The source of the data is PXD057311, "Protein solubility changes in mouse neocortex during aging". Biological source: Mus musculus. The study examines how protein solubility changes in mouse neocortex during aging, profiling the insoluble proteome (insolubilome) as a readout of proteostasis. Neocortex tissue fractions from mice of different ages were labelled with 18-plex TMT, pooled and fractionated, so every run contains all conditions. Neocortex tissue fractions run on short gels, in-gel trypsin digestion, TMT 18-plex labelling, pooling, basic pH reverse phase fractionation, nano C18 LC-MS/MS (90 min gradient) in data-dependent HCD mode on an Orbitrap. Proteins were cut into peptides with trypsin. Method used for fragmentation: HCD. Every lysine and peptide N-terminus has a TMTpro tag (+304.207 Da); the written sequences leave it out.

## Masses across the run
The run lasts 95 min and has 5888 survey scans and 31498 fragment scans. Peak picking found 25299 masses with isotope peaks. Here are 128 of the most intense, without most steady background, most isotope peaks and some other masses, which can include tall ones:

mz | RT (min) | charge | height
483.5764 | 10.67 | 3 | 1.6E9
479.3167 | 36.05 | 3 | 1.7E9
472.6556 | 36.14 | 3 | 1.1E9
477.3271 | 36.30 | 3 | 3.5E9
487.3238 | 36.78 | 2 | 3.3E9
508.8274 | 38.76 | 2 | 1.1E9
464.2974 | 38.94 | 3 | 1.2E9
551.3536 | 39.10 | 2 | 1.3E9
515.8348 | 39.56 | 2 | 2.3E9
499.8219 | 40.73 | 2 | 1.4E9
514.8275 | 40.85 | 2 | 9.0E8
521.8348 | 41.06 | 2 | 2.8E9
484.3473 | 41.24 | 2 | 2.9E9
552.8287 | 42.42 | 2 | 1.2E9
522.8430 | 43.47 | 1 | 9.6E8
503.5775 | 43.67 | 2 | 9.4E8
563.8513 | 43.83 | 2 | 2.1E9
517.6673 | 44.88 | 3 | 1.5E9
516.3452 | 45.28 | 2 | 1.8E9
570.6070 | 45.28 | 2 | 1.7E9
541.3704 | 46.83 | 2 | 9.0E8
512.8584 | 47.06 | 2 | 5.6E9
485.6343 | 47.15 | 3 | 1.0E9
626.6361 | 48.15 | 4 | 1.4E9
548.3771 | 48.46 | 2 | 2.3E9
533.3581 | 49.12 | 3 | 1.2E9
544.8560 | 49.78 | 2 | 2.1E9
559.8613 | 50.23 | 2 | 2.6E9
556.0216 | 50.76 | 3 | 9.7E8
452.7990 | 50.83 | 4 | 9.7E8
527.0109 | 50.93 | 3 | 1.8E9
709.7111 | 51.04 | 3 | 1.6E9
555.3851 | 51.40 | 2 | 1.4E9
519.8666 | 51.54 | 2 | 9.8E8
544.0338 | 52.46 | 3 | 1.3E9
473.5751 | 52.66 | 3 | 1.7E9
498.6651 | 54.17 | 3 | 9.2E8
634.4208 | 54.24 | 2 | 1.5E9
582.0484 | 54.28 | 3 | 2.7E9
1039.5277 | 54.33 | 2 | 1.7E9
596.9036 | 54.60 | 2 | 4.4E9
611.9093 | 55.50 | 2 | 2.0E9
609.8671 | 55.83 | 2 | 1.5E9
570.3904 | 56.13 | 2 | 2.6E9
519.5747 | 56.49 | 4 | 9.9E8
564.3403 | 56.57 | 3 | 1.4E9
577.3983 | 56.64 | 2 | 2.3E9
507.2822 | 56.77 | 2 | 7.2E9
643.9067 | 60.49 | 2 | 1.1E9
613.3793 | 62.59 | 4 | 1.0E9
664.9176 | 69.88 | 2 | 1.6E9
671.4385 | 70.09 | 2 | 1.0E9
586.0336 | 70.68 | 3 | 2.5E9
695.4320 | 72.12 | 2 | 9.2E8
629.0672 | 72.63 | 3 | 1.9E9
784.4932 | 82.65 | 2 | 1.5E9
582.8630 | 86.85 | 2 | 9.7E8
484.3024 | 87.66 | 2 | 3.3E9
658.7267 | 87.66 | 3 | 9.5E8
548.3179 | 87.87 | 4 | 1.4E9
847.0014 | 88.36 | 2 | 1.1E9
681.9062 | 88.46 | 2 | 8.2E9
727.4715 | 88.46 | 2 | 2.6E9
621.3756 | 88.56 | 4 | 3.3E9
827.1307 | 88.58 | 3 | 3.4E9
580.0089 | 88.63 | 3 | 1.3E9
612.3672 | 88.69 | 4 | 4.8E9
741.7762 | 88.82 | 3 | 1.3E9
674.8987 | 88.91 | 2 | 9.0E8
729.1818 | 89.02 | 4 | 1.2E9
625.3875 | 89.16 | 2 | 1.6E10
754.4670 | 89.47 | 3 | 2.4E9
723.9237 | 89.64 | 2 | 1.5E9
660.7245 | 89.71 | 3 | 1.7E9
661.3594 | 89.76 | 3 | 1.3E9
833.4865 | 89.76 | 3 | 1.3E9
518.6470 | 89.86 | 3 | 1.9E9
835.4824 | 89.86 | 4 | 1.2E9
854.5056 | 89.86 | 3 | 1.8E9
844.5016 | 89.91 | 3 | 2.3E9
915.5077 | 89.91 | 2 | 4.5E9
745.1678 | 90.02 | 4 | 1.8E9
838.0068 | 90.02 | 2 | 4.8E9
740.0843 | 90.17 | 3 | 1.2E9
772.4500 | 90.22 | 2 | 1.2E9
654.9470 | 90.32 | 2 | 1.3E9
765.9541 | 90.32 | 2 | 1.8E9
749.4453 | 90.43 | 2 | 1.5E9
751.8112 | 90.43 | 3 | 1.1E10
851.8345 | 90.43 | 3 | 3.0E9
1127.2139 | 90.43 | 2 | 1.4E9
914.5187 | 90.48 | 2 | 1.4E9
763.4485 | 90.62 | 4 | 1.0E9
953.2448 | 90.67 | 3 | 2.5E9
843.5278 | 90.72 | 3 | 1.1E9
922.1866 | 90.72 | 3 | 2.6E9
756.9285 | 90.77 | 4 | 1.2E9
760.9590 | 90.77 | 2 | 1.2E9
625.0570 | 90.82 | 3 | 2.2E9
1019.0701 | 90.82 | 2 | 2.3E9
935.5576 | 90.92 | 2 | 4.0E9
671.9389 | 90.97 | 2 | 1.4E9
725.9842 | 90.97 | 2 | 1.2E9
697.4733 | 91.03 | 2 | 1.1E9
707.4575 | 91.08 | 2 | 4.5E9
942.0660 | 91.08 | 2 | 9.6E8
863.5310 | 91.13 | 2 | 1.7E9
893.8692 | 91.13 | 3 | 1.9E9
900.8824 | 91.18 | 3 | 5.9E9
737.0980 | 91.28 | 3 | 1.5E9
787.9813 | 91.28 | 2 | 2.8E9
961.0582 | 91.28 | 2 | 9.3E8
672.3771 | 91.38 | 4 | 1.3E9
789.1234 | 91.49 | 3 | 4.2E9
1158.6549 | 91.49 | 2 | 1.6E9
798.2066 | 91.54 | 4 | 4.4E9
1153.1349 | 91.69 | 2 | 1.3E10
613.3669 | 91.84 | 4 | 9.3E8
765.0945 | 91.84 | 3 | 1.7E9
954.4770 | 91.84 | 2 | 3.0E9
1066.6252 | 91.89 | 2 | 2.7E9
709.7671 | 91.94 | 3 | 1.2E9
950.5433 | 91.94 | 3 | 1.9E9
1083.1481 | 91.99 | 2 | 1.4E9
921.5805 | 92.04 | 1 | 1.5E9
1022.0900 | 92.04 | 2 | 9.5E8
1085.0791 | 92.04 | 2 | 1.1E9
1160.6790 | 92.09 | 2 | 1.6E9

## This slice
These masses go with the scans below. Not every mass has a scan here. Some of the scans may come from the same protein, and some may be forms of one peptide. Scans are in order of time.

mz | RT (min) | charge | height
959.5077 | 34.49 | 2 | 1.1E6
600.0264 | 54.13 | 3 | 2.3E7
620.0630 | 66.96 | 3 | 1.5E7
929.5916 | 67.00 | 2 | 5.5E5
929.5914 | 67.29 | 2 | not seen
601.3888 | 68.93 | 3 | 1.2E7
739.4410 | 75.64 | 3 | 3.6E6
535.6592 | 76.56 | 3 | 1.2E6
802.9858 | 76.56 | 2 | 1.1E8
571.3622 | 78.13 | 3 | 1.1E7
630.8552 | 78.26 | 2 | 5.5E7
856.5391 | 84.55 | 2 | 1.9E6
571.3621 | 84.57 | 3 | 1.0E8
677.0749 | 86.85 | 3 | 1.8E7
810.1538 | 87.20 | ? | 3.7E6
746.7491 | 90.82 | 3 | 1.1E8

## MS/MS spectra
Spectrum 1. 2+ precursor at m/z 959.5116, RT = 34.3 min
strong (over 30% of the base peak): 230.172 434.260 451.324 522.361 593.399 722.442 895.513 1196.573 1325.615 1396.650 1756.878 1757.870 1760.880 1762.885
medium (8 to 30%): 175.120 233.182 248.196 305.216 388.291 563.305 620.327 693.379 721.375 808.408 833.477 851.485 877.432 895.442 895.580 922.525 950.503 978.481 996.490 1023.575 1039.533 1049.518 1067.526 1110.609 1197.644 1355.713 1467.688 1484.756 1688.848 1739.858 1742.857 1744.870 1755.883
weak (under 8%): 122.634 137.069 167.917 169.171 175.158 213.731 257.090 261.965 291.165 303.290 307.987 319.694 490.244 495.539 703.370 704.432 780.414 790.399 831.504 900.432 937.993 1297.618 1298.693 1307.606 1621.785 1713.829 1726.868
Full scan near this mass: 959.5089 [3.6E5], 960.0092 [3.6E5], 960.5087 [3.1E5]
Ions assigned: 451.324 y1+, 522.361 y2+, 593.399 y3+, 722.442 y4+, 851.485 y5+, 922.525 y6+, 1023.575 y7+, 1110.609 y8+, 1197.644 y9+, 1298.693 y10+, 1355.713 y11+, 1484.756 y12+, 434.260 b1+, 563.305 b2+, 620.327 b3+, 721.375 b4+, 808.408 b5+, 895.442 b6+, 996.490 b7+, 1067.526 b8+, 1196.573 b9+, 1325.615 b10+, 1396.650 b11+, 1467.688 b12+, 704.432 y4-H2O+, 833.477 y5-H2O+, 703.370 b4-H2O+, 790.399 b5-H2O+, 877.432 b6-H2O+, 978.481 b7-H2O+, 1049.518 b8-H2O+, 1307.606 b10-H2O+, 693.379 a4+, 780.414 a5+, 1039.533 a8+, 1297.618 a10+, 950.503 p-H2O++, 305.216 whole tag
Best match: EEGTSSTAEEAAK
Certainty: 99%
Lower-ranked matches: n/a
Protein: Methionine aminopeptidase 2 (Metap2, O08663)

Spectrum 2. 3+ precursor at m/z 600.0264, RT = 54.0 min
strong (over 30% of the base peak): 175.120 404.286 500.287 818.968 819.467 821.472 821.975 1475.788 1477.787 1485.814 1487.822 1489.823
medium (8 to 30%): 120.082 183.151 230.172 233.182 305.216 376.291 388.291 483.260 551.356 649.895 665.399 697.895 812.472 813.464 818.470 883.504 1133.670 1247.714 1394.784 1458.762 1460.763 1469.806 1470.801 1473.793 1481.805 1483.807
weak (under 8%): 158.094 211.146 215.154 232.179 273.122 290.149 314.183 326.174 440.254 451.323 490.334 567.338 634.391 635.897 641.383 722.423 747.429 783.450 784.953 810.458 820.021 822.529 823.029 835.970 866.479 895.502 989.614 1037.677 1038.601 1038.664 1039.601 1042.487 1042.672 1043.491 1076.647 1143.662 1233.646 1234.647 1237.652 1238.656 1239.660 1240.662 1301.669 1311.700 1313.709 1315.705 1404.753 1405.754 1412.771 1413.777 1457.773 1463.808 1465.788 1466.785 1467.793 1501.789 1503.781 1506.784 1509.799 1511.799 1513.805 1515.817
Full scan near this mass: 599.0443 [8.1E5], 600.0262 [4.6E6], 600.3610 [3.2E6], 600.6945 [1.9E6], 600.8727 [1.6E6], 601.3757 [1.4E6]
Ions assigned: 175.120 y1+, 290.149 y2+, 500.287 y4+, 989.614 y6+, 1076.647 y7+, 1133.670 y8+, 567.338 y8++, 1247.714 y9+, 1394.784 y10+, 697.895 y10++, 404.286 b1+, 551.356 b2+, 665.399 b3+, 722.423 b4+, 866.479 b6+, 649.895 b7++, 812.472 b10++, 158.094 y1-NH3+, 273.122 y2-NH3+, 483.260 y4-NH3+, 641.383 b7-NH3++, 376.291 a1+, 326.174 int PID, 634.391 int GSGK, 120.082 imm. F, 305.216 whole tag
Best match: VFNGSGKPIDR
Certainty: 99%
Lower-ranked matches: n/a
Protein: V-type proton ATPase subunit B, brain isoform (Atp6v1b2, P62814)

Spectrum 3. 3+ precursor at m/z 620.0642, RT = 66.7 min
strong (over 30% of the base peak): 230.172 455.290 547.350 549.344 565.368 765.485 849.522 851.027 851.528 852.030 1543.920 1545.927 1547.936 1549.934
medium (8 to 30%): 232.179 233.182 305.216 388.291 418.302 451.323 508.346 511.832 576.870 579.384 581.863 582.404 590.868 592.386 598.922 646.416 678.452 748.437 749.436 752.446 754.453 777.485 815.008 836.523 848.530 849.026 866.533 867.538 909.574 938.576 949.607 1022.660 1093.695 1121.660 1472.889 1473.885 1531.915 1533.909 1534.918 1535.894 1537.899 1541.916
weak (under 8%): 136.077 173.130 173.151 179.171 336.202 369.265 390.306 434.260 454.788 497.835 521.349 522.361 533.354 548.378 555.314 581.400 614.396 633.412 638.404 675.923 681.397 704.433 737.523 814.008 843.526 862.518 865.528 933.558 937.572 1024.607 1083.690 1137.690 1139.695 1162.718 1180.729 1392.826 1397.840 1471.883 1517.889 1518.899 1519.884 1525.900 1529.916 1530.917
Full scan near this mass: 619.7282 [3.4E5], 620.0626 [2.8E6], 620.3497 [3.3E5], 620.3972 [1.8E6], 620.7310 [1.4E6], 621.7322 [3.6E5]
Ions assigned: 451.323 y1+, 508.346 y2+, 565.368 y3+, 678.452 y4+, 765.485 y5+, 836.523 y6+, 949.607 y7+, 1121.660 y9+, 737.523 b1+, 369.265 b1++, 909.574 b3+, 455.290 b3++, 1022.660 b4+, 511.832 b4++, 1093.695 b5+, 547.350 b5++, 1180.729 b6+, 590.868 b6++, 675.923 b8++, 704.433 b9++, 1162.718 b6-H2O+, 581.863 b6-H2O++, 638.404 b7-H2O++, 305.216 whole tag
Best match: KGDIASLGGK
Certainty: 99%
Lower-ranked matches: n/a
Protein: Protein canopy homolog 3 (Cnpy3, Q9DAU1)

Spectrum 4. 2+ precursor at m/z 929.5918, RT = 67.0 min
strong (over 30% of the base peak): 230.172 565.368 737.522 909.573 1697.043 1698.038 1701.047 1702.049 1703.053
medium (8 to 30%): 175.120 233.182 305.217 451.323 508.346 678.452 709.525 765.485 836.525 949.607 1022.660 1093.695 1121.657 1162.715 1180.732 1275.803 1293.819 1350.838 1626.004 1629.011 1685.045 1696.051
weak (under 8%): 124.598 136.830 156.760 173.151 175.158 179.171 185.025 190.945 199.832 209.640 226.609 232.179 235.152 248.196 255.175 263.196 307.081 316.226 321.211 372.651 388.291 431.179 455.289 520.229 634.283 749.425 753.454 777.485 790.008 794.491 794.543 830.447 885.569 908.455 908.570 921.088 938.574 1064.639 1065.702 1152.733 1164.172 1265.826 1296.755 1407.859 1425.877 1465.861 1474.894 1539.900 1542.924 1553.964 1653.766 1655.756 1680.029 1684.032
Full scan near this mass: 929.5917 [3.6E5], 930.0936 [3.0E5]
The same neutral mass as scan 3, in a different charge state and at about the same time. Recurring here: that scan's y1+, y2+, y3+, y4+, y5+, y6+, y7+ and y9+.
Ions assigned: 451.323 y1+, 508.346 y2+, 565.368 y3+, 678.452 y4+, 765.485 y5+, 836.525 y6+, 949.607 y7+, 1064.639 y8+, 1121.657 y9+, 737.522 b1+, 794.543 b2+, 909.573 b3+, 1022.660 b4+, 1093.695 b5+, 1180.732 b6+, 1293.819 b7+, 1350.838 b8+, 1407.859 b9+, 1162.715 b6-H2O+, 1275.803 b7-H2O+, 709.525 a1+, 1065.702 a5+, 1152.733 a6+, 1265.826 a7+, 305.217 whole tag
Best match: KGDIASLGGK
Certainty: 99%
Lower-ranked matches: n/a
Protein: Protein canopy homolog 3 (Cnpy3, Q9DAU1)

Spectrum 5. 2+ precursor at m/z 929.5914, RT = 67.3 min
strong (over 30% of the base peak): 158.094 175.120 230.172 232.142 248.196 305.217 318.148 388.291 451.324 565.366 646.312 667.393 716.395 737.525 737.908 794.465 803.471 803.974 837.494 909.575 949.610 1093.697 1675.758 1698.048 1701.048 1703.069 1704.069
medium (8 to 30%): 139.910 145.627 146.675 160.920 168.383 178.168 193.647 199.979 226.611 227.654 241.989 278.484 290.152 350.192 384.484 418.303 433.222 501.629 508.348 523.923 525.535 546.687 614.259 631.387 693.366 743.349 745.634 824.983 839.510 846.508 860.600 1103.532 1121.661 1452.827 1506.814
The same precursor as scan 4 and at about the same time. The peaks in common include that scan's b1+, b3+, b5+, y1+, y2+, y3+, y7+ and y9+.
Ions assigned: 451.324 y1+, 508.348 y2+, 565.366 y3+, 949.610 y7+, 1121.661 y9+, 737.525 b1+, 909.575 b3+, 1093.697 b5+, 305.217 whole tag
Best match: KGDIASLGGK
Certainty: 90%
Lower-ranked matches: n/a
Protein: Protein canopy homolog 3 (Cnpy3, Q9DAU1)

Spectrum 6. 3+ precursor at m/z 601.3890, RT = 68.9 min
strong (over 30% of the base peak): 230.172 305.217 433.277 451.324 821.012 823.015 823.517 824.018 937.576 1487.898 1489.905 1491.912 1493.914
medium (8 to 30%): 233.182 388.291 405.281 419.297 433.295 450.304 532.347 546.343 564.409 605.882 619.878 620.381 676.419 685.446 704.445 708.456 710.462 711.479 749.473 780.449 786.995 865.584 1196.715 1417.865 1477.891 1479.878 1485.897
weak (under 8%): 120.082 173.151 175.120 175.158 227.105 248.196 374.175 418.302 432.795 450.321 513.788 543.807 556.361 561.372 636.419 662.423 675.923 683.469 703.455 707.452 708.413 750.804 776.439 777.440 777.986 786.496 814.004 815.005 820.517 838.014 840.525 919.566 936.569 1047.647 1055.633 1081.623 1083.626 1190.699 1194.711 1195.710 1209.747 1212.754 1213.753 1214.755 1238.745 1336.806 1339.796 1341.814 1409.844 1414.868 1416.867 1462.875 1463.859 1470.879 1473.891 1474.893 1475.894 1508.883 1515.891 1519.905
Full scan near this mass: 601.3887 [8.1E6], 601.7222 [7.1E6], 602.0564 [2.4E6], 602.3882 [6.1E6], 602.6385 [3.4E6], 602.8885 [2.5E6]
Ions assigned: 451.324 y1+, 564.409 y2+, 711.479 y3+, 840.525 y4+, 937.576 y5+, 685.446 y6++, 433.277 b1+, 865.584 b2+, 433.295 b2++, 546.343 b4++, 1238.745 b5+, 619.878 b5++, 676.419 b6++, 919.566 y5-H2O+, 405.281 a1+, 374.175 int PEF, 120.082 imm. F, 305.217 whole tag, 620.381 b5++ isotope
Best match: QKPEFLK
Certainty: 99%
Lower-ranked matches: n/a
Protein: Glutathione S-transferase Mu 1 (Gstm1, P10649) (or a close relative)

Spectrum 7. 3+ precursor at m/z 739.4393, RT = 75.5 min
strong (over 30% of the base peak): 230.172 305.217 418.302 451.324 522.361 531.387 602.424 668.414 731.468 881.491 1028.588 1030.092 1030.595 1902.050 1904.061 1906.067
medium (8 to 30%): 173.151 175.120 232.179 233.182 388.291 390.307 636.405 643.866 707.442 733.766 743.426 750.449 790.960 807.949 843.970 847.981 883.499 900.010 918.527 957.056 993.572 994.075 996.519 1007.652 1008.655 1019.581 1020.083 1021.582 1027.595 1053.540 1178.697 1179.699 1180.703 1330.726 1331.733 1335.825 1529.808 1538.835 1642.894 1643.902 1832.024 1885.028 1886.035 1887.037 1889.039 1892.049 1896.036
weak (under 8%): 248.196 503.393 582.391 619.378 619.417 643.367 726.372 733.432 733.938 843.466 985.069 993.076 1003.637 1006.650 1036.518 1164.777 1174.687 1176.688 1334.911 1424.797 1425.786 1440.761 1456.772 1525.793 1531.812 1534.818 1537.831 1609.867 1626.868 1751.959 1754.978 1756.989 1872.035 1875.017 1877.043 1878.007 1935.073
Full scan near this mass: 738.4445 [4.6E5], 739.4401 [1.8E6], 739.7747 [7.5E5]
Ions assigned: 451.324 y1+, 522.361 y2+, 636.405 y3+, 750.449 y4+, 881.491 y5+, 996.519 y6+, 1053.540 y7+, 743.426 y8++, 807.949 y9++, 843.466 y10++, 900.010 y11++, 418.302 b1+, 531.387 b2+, 602.424 b3+, 731.468 b4+, 582.391 b5++, 1335.825 b7+, 668.414 b7++, 733.938 b8++, 790.960 b9++, 847.981 b10++, 883.499 b11++, 619.378 y3-NH3+, 1036.518 y7-NH3+, 390.307 a1+, 503.393 a2+, 733.432 p-H2O+++, 733.766 p-NH3+++, 305.217 whole tag
Best match: LLAEKGDMNNAK
Certainty: 99%
Lower-ranked matches: n/a
Protein: Cleavage stimulation factor subunit 3 (Cstf3, Q99LI7)

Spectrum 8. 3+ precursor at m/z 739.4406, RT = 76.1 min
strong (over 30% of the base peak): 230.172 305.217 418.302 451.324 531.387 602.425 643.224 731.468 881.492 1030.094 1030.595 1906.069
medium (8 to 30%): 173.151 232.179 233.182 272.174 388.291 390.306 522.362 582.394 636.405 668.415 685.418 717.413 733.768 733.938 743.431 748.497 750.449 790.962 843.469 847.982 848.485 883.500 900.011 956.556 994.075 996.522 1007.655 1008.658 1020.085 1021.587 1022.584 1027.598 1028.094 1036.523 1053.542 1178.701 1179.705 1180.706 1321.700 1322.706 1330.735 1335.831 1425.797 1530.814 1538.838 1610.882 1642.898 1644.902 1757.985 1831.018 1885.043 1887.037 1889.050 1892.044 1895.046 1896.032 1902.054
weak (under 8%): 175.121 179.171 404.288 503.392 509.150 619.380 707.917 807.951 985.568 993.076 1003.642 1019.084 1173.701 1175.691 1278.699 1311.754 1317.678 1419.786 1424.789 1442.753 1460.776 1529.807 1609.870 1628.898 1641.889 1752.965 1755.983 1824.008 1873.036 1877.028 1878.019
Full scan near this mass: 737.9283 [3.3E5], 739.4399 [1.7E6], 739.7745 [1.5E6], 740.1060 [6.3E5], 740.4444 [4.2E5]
Same precursor as scan 7. Shared peaks include that scan's y4+, y5+, y6+, y7+, y8++, y9++, y10++ and y11++.
Ions assigned: 451.324 y1+, 522.362 y2+, 636.405 y3+, 750.449 y4+, 881.492 y5+, 996.522 y6+, 1053.542 y7+, 743.431 y8++, 807.951 y9++, 843.469 y10++, 900.011 y11++, 418.302 b1+, 531.387 b2+, 602.425 b3+, 731.468 b4+, 582.394 b5++, 1335.831 b7+, 668.415 b7++, 733.938 b8++, 790.962 b9++, 847.982 b10++, 883.500 b11++, 619.380 y3-NH3+, 1036.523 y7-NH3+, 390.306 a1+, 503.392 a2+, 733.768 p-NH3+++, 305.217 whole tag, 848.485 b10++ isotope
Best match: LLAEKGDMNNAK
Certainty: 99%
Lower-ranked matches: n/a
Protein: Cleavage stimulation factor subunit 3 (Cstf3, Q99LI7)

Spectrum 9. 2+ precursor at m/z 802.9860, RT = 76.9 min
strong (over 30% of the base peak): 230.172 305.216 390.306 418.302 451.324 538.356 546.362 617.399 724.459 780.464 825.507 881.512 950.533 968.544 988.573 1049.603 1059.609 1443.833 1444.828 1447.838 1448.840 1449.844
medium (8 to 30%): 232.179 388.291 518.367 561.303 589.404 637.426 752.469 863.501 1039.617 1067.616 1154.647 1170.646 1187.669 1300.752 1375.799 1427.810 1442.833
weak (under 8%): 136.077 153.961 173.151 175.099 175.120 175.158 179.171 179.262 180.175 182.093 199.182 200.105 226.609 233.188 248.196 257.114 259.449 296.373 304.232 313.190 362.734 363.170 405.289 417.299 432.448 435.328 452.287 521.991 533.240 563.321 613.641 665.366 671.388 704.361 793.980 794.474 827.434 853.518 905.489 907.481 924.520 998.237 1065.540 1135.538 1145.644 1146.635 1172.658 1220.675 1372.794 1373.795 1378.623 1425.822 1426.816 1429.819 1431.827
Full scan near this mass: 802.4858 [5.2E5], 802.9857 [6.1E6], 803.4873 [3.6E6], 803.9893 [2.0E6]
Ions assigned: 451.324 y1+, 538.356 y2+, 637.426 y3+, 724.459 y4+, 362.734 y4++, 825.507 y5+, 988.573 y6+, 1059.609 y7+, 1187.669 y8+, 418.302 b1+, 546.362 b2+, 617.399 b3+, 780.464 b4+, 881.512 b5+, 968.544 b6+, 1067.616 b7+, 1154.647 b8+, 1170.646 y8-NH3+, 863.501 b5-H2O+, 950.533 b6-H2O+, 1049.603 b7-H2O+, 390.306 a1+, 518.367 a2+, 589.404 a3+, 752.469 a4+, 853.518 a5+, 1039.617 a7+, 793.980 p-H2O++, 794.474 p-NH3++, 200.105 int QA, 363.170 int QAY, 136.077 imm. Y, 305.216 whole tag
Best match: LQAYTSVSK
Certainty: 99%
Lower-ranked matches: n/a
Protein: Nck-associated protein 1 (Nckap1, P28660) (or a close relative)

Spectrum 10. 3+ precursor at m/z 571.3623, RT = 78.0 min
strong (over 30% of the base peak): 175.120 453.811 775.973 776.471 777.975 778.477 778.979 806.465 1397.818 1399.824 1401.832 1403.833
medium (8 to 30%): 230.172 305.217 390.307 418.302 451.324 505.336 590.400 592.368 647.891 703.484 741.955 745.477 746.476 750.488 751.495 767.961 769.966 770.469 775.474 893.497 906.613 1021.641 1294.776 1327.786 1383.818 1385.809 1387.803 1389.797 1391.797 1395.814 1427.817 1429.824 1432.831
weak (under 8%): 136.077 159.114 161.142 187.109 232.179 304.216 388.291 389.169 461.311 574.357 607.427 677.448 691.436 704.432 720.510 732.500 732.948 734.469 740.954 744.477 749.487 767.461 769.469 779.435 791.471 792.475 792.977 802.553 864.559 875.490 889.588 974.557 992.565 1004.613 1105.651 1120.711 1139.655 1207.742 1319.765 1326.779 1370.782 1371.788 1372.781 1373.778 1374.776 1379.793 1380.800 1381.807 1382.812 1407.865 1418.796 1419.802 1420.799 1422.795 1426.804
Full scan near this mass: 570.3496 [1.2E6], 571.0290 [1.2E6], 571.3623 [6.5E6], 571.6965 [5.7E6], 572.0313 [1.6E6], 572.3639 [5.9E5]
Ions assigned: 175.120 y1+, 607.427 y2+, 304.216 y2++, 720.510 y3+, 906.613 y5+, 453.811 y5++, 1021.641 y6+, 1120.711 y7+, 1207.742 y8+, 1294.776 y9+, 647.891 y9++, 418.302 b1+, 505.336 b2+, 592.368 b3+, 691.436 b4+, 806.465 b5+, 893.497 b6+, 992.565 b7+, 1105.651 b8+, 590.400 y2-NH3+, 703.484 y3-NH3+, 802.553 y4-NH3+, 889.588 y5-NH3+, 1004.613 y6-NH3+, 574.357 b3-H2O+, 875.490 b6-H2O+, 974.557 b7-H2O+, 390.307 a1+, 389.169 int SSVD, 732.500 int SVLK, 305.217 whole tag
Best match: LSSVDSVLKR
Certainty: 99%
Lower-ranked matches: n/a
Protein: Nck-associated protein 1 (Nckap1, P28660)

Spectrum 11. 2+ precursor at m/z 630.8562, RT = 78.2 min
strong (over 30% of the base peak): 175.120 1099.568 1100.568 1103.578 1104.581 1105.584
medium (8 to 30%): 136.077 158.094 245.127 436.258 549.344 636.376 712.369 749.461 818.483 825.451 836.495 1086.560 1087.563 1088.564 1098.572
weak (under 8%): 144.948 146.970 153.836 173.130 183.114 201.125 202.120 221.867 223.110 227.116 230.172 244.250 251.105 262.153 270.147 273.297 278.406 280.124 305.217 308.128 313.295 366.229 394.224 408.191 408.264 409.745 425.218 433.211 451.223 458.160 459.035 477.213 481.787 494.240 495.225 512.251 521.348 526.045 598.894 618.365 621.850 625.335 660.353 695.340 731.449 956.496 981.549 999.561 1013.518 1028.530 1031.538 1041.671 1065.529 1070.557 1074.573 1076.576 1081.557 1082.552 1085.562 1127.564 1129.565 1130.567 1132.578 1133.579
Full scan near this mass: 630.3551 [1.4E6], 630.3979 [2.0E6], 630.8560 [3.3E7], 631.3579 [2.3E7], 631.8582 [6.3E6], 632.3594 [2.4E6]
Ions assigned: 175.120 y1+, 262.153 y2+, 425.218 y3+, 512.251 y4+, 625.335 y5+, 712.369 y6+, 825.451 y7+, 436.258 b1+, 549.344 b2+, 636.376 b3+, 749.461 b4+, 836.495 b5+, 999.561 b6+, 158.094 y1-NH3+, 245.127 y2-NH3+, 408.191 y3-NH3+, 494.240 y4-H2O+, 495.225 y4-NH3+, 695.340 y6-NH3+, 618.365 b3-H2O+, 731.449 b4-H2O+, 818.483 b5-H2O+, 981.549 b6-H2O+, 408.264 a1+, 521.348 a2+, 621.850 p-H2O++, 451.223 int SLSY, 136.077 imm. Y, 305.217 whole tag
Best match: MISLSYSR
Certainty: 99%
Lower-ranked matches: n/a
Protein: 26S proteasome non-ATPase regulatory subunit 3 (Psmd3, P14685)

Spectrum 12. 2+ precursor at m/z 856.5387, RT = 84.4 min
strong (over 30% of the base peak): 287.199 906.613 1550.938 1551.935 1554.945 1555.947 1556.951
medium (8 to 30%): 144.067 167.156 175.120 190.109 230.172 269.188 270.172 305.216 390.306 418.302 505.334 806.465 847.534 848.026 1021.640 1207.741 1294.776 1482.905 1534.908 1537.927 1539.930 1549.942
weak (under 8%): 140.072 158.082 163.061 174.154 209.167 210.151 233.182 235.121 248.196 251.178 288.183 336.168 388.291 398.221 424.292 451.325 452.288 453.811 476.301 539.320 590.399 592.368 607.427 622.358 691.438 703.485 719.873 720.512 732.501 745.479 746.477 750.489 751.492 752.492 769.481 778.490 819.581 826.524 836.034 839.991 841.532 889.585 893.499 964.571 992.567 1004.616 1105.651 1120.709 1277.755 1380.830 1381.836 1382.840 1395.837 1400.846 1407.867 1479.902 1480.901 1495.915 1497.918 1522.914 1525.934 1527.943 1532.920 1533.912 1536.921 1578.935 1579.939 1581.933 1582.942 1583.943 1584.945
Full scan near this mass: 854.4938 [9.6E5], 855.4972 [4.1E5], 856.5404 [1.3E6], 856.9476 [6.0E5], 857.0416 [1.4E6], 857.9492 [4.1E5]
The same neutral mass as scan 10, at another charge, but 6 min later. Recurring here: scan 10's y2+, y3+, y5+, y5++, y6+, y7+, y8+ and y9+.
Ions assigned: 175.120 y1+, 607.427 y2+, 720.512 y3+, 819.581 y4+, 906.613 y5+, 453.811 y5++, 1021.640 y6+, 1120.709 y7+, 1207.741 y8+, 1294.776 y9+, 418.302 b1+, 505.334 b2+, 592.368 b3+, 691.438 b4+, 806.465 b5+, 893.499 b6+, 992.567 b7+, 1105.651 b8+, 769.481 b9++, 590.399 y2-NH3+, 703.485 y3-NH3+, 889.585 y5-NH3+, 1004.616 y6-NH3+, 1277.755 y9-NH3+, 390.306 a1+, 964.571 a7+, 847.534 p-H2O++, 848.026 p-NH3++, 732.501 int SVLK, 305.216 whole tag
Best match: LSSVDSVLKR
Certainty: 99%
Lower-ranked matches: n/a
Protein: Nck-associated protein 1 (Nckap1, P28660)

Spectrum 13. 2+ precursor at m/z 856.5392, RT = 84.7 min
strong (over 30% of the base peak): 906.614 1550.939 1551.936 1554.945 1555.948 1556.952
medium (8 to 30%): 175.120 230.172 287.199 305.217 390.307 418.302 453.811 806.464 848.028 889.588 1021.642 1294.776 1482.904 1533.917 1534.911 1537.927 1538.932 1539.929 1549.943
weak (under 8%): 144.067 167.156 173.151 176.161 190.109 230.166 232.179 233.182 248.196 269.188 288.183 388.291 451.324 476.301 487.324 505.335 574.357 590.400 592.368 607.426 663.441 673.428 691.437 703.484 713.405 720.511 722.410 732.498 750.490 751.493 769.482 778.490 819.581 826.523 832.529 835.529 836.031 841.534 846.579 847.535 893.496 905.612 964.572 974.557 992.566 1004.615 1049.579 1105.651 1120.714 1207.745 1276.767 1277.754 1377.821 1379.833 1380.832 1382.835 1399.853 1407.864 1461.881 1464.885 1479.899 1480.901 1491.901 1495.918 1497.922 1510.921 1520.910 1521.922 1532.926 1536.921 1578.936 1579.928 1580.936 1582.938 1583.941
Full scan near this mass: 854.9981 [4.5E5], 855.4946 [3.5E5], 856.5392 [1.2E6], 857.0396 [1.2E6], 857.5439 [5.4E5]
Same precursor as scan 12 and at about the same time. Shared peaks include scan 12's y3+, y4+, y5+, y5++, y6+, y7+, y8+ and y9+.
Ions assigned: 175.120 y1+, 607.426 y2+, 720.511 y3+, 819.581 y4+, 906.614 y5+, 453.811 y5++, 1021.642 y6+, 1120.714 y7+, 1207.745 y8+, 1294.776 y9+, 418.302 b1+, 505.335 b2+, 592.368 b3+, 691.437 b4+, 806.464 b5+, 893.496 b6+, 992.566 b7+, 1105.651 b8+, 769.482 b9++, 590.400 y2-NH3+, 703.484 y3-NH3+, 889.588 y5-NH3+, 1004.615 y6-NH3+, 1276.767 y9-H2O+, 1277.754 y9-NH3+, 487.324 b2-H2O+, 574.357 b3-H2O+, 673.428 b4-H2O+, 974.557 b7-H2O+, 390.307 a1+, 663.441 a4+, 964.572 a7+, 847.535 p-H2O++, 848.028 p-NH3++, 732.498 int SVLK, 305.217 whole tag
Best match: LSSVDSVLKR
Certainty: 99%
Lower-ranked matches: n/a
Protein: Nck-associated protein 1 (Nckap1, P28660)

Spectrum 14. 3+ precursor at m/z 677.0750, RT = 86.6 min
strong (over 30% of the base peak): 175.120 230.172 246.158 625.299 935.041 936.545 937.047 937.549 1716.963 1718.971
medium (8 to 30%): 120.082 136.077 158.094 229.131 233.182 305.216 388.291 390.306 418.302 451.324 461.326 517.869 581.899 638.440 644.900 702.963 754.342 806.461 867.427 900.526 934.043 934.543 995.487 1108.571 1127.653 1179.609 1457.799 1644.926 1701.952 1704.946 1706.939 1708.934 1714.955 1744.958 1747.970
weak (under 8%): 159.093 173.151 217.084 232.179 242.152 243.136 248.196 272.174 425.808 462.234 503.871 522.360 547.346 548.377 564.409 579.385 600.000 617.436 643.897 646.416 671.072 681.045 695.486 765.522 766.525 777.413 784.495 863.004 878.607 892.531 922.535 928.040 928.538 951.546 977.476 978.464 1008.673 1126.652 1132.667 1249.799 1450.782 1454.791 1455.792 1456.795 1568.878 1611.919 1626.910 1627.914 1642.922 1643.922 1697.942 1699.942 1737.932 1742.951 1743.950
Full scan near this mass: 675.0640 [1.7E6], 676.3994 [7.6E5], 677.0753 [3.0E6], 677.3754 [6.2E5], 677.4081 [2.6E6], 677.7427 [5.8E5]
Ions assigned: 175.120 y1+, 246.158 y2+, 462.234 y4+, 625.299 y5+, 754.342 y6+, 867.427 y7+, 995.487 y8+, 1108.571 y9+, 1179.609 y10+, 1611.919 y11+, 806.461 y11++, 418.302 b1+, 425.808 b2++, 461.326 b3++, 517.869 b4++, 581.899 b5++, 638.440 b6++, 702.963 b7++, 784.495 b8++, 892.531 b10++, 158.094 y1-NH3+, 229.131 y2-NH3+, 977.476 y8-H2O+, 978.464 y8-NH3+, 390.306 a1+, 671.072 p-H2O+++, 617.436 int KAI, 136.077 imm. Y, 305.216 whole tag
Best match: IKAIQLEYSEAR
Certainty: 99%
Lower-ranked matches: n/a
Protein: 26S proteasome non-ATPase regulatory subunit 3 (Psmd3, P14685)

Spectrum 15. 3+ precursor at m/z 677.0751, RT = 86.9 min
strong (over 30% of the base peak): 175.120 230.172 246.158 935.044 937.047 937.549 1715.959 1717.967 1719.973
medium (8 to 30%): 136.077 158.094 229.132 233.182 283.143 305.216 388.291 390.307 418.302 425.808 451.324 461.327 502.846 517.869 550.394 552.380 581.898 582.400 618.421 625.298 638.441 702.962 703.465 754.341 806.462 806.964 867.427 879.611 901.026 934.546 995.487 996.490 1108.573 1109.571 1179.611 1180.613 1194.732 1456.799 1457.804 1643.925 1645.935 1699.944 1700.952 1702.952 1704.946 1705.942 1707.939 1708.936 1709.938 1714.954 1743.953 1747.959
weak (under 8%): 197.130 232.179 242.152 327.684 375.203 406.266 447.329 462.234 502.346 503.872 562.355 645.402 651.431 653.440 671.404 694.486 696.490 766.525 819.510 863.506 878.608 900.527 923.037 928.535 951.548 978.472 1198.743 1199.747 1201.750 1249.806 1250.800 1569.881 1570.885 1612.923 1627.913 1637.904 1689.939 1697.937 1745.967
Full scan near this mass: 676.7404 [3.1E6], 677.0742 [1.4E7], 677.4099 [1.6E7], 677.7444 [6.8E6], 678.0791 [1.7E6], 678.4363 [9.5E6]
The same precursor as scan 14 and at about the same time. Shared peaks include that scan's y4+, y5+, y6+, y7+, y8+, y9+, y10+ and y11++.
Ions assigned: 175.120 y1+, 246.158 y2+, 375.203 y3+, 462.234 y4+, 625.298 y5+, 754.341 y6+, 867.427 y7+, 995.487 y8+, 1108.573 y9+, 1179.611 y10+, 806.462 y11++, 418.302 b1+, 425.808 b2++, 461.327 b3++, 517.869 b4++, 581.898 b5++, 638.441 b6++, 702.962 b7++, 158.094 y1-NH3+, 229.132 y2-NH3+, 390.307 a1+, 671.404 p-NH3+++, 136.077 imm. Y, 305.216 whole tag, 582.400 b5++ isotope, 703.465 b7++ isotope, 806.964 y11++ isotope, 1180.613 y10+ isotope
Best match: IKAIQLEYSEAR
Certainty: 99%
Lower-ranked matches: n/a
Protein: 26S proteasome non-ATPase regulatory subunit 3 (Psmd3, P14685)

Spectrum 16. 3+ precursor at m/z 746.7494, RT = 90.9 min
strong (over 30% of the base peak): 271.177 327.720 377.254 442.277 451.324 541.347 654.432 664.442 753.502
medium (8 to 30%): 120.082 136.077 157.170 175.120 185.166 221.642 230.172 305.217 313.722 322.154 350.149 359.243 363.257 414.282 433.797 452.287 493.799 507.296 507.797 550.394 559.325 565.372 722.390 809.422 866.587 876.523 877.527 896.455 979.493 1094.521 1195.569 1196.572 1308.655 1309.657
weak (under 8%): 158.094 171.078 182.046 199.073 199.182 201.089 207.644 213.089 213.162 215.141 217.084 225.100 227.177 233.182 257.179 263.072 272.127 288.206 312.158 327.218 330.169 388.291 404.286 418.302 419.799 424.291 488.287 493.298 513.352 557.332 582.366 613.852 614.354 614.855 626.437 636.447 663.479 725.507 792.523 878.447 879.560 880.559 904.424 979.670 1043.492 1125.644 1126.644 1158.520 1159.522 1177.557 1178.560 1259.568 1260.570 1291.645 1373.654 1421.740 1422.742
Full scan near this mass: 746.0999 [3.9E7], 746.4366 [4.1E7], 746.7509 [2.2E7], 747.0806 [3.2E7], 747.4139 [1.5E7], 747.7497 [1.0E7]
Ions assigned: 175.120 y1+, 288.206 y2+, 359.243 y3+, 488.287 y4+, 559.325 y5+, 722.390 y6+, 809.422 y7+, 896.455 y8+, 1043.492 y9+, 1158.520 y10+, 1259.568 y11+, 442.277 b1+, 221.642 b1++, 541.347 b2+, 271.177 b2++, 654.432 b3+, 327.720 b3++, 753.502 b4+, 377.254 b4++, 866.587 b5+, 433.797 b5++, 979.670 b6+, 158.094 y1-NH3+, 878.447 y8-H2O+, 979.493 y9-CH4SO+, 1094.521 y10-CH4SO+, 1195.569 y11-CH4SO+, 1308.655 y12-CH4SO+, 1421.740 y13-CH4SO+, 414.282 a1+, 513.352 a2+, 626.437 a3+, 725.507 a4+, 185.166 int VL-CO, 199.073 int TD-H2O, 199.182 int IL-CO, 201.089 int AE, 213.162 int VL, 215.141 int LT, 217.084 int TD, 227.177 int IL, 263.072 int DM[Oxidation], 272.127 int AEA, 312.158 int LTD-H2O, 330.169 int LTD, 136.077 imm. Y, 305.217 whole tag, 1159.522 y10+ isotope, 1196.572 y11-CH4SO+ isotope, 1260.570 y11+ isotope, 1309.657 y12-CH4SO+ isotope, 1422.742 y13-CH4SO+ isotope
Best match: HVLVILTDM[Oxidation]SSYAEALR
Certainty: 99%
Lower-ranked matches: n/a
Protein: V-type proton ATPase subunit B, brain isoform (Atp6v1b2, P62814) (or a close relative)
Likely also present: FLVPDHVNMSELVK/3 at m/z 746.10, with 451.324 y1+, 550.394 y2+, 565.372 b2+, 663.479 y3+, 664.442 b3+, 792.523 y4+, 876.523 b5+, 879.560 y5+

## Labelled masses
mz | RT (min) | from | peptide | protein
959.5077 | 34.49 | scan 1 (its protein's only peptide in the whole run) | EEGTSSTAEEAAK | Metap2 (rests on one peptide)
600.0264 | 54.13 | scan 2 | VFNGSGKPIDR | Atp6v1b2
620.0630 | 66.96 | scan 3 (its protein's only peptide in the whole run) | KGDIASLGGK | Cnpy3 (rests on one peptide)
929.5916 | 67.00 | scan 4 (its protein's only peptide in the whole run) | KGDIASLGGK | Cnpy3 (rests on one peptide)
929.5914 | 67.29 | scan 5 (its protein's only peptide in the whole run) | KGDIASLGGK | Cnpy3 (rests on one peptide)
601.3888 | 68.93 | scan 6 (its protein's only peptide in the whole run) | QKPEFLK | Gstm1 (or a close relative) (rests on one peptide)
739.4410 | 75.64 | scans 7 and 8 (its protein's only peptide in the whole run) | LLAEKGDMNNAK | Cstf3 (rests on one peptide)
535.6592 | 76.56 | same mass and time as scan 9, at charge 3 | LQAYTSVSK | Nckap1 (or a close relative)
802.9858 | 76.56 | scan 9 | LQAYTSVSK | Nckap1 (or a close relative)
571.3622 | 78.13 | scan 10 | LSSVDSVLKR | Nckap1
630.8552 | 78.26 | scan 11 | MISLSYSR | Psmd3
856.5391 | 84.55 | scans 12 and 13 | LSSVDSVLKR | Nckap1
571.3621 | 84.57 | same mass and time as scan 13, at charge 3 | LSSVDSVLKR | Nckap1
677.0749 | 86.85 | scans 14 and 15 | IKAIQLEYSEAR | Psmd3
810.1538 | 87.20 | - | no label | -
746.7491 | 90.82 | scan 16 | HVLVILTDM[Oxidation]SSYAEALR | Atp6v1b2 (or a close relative)

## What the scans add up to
- Scans 2 and 16: 2 peptides of V-type proton ATPase subunit B, brain isoform (Atp6v1b2, P62814). These scans cover residues 131-141 and 292-308 of its 511 residues. 1 of the peptides could also come from a close relative.
- Scans 9, 10, 12 and 13: 2 peptides of Nck-associated protein 1 (Nckap1, P28660). These scans cover residues 493-501 and 897-906 of its 1128 residues. 1 of the peptides could also come from a close relative.
- Scans 11, 14 and 15: 2 peptides of 26S proteasome non-ATPase regulatory subunit 3 (Psmd3, P14685). These scans cover residues 291-302 and 405-412 of its 530 residues.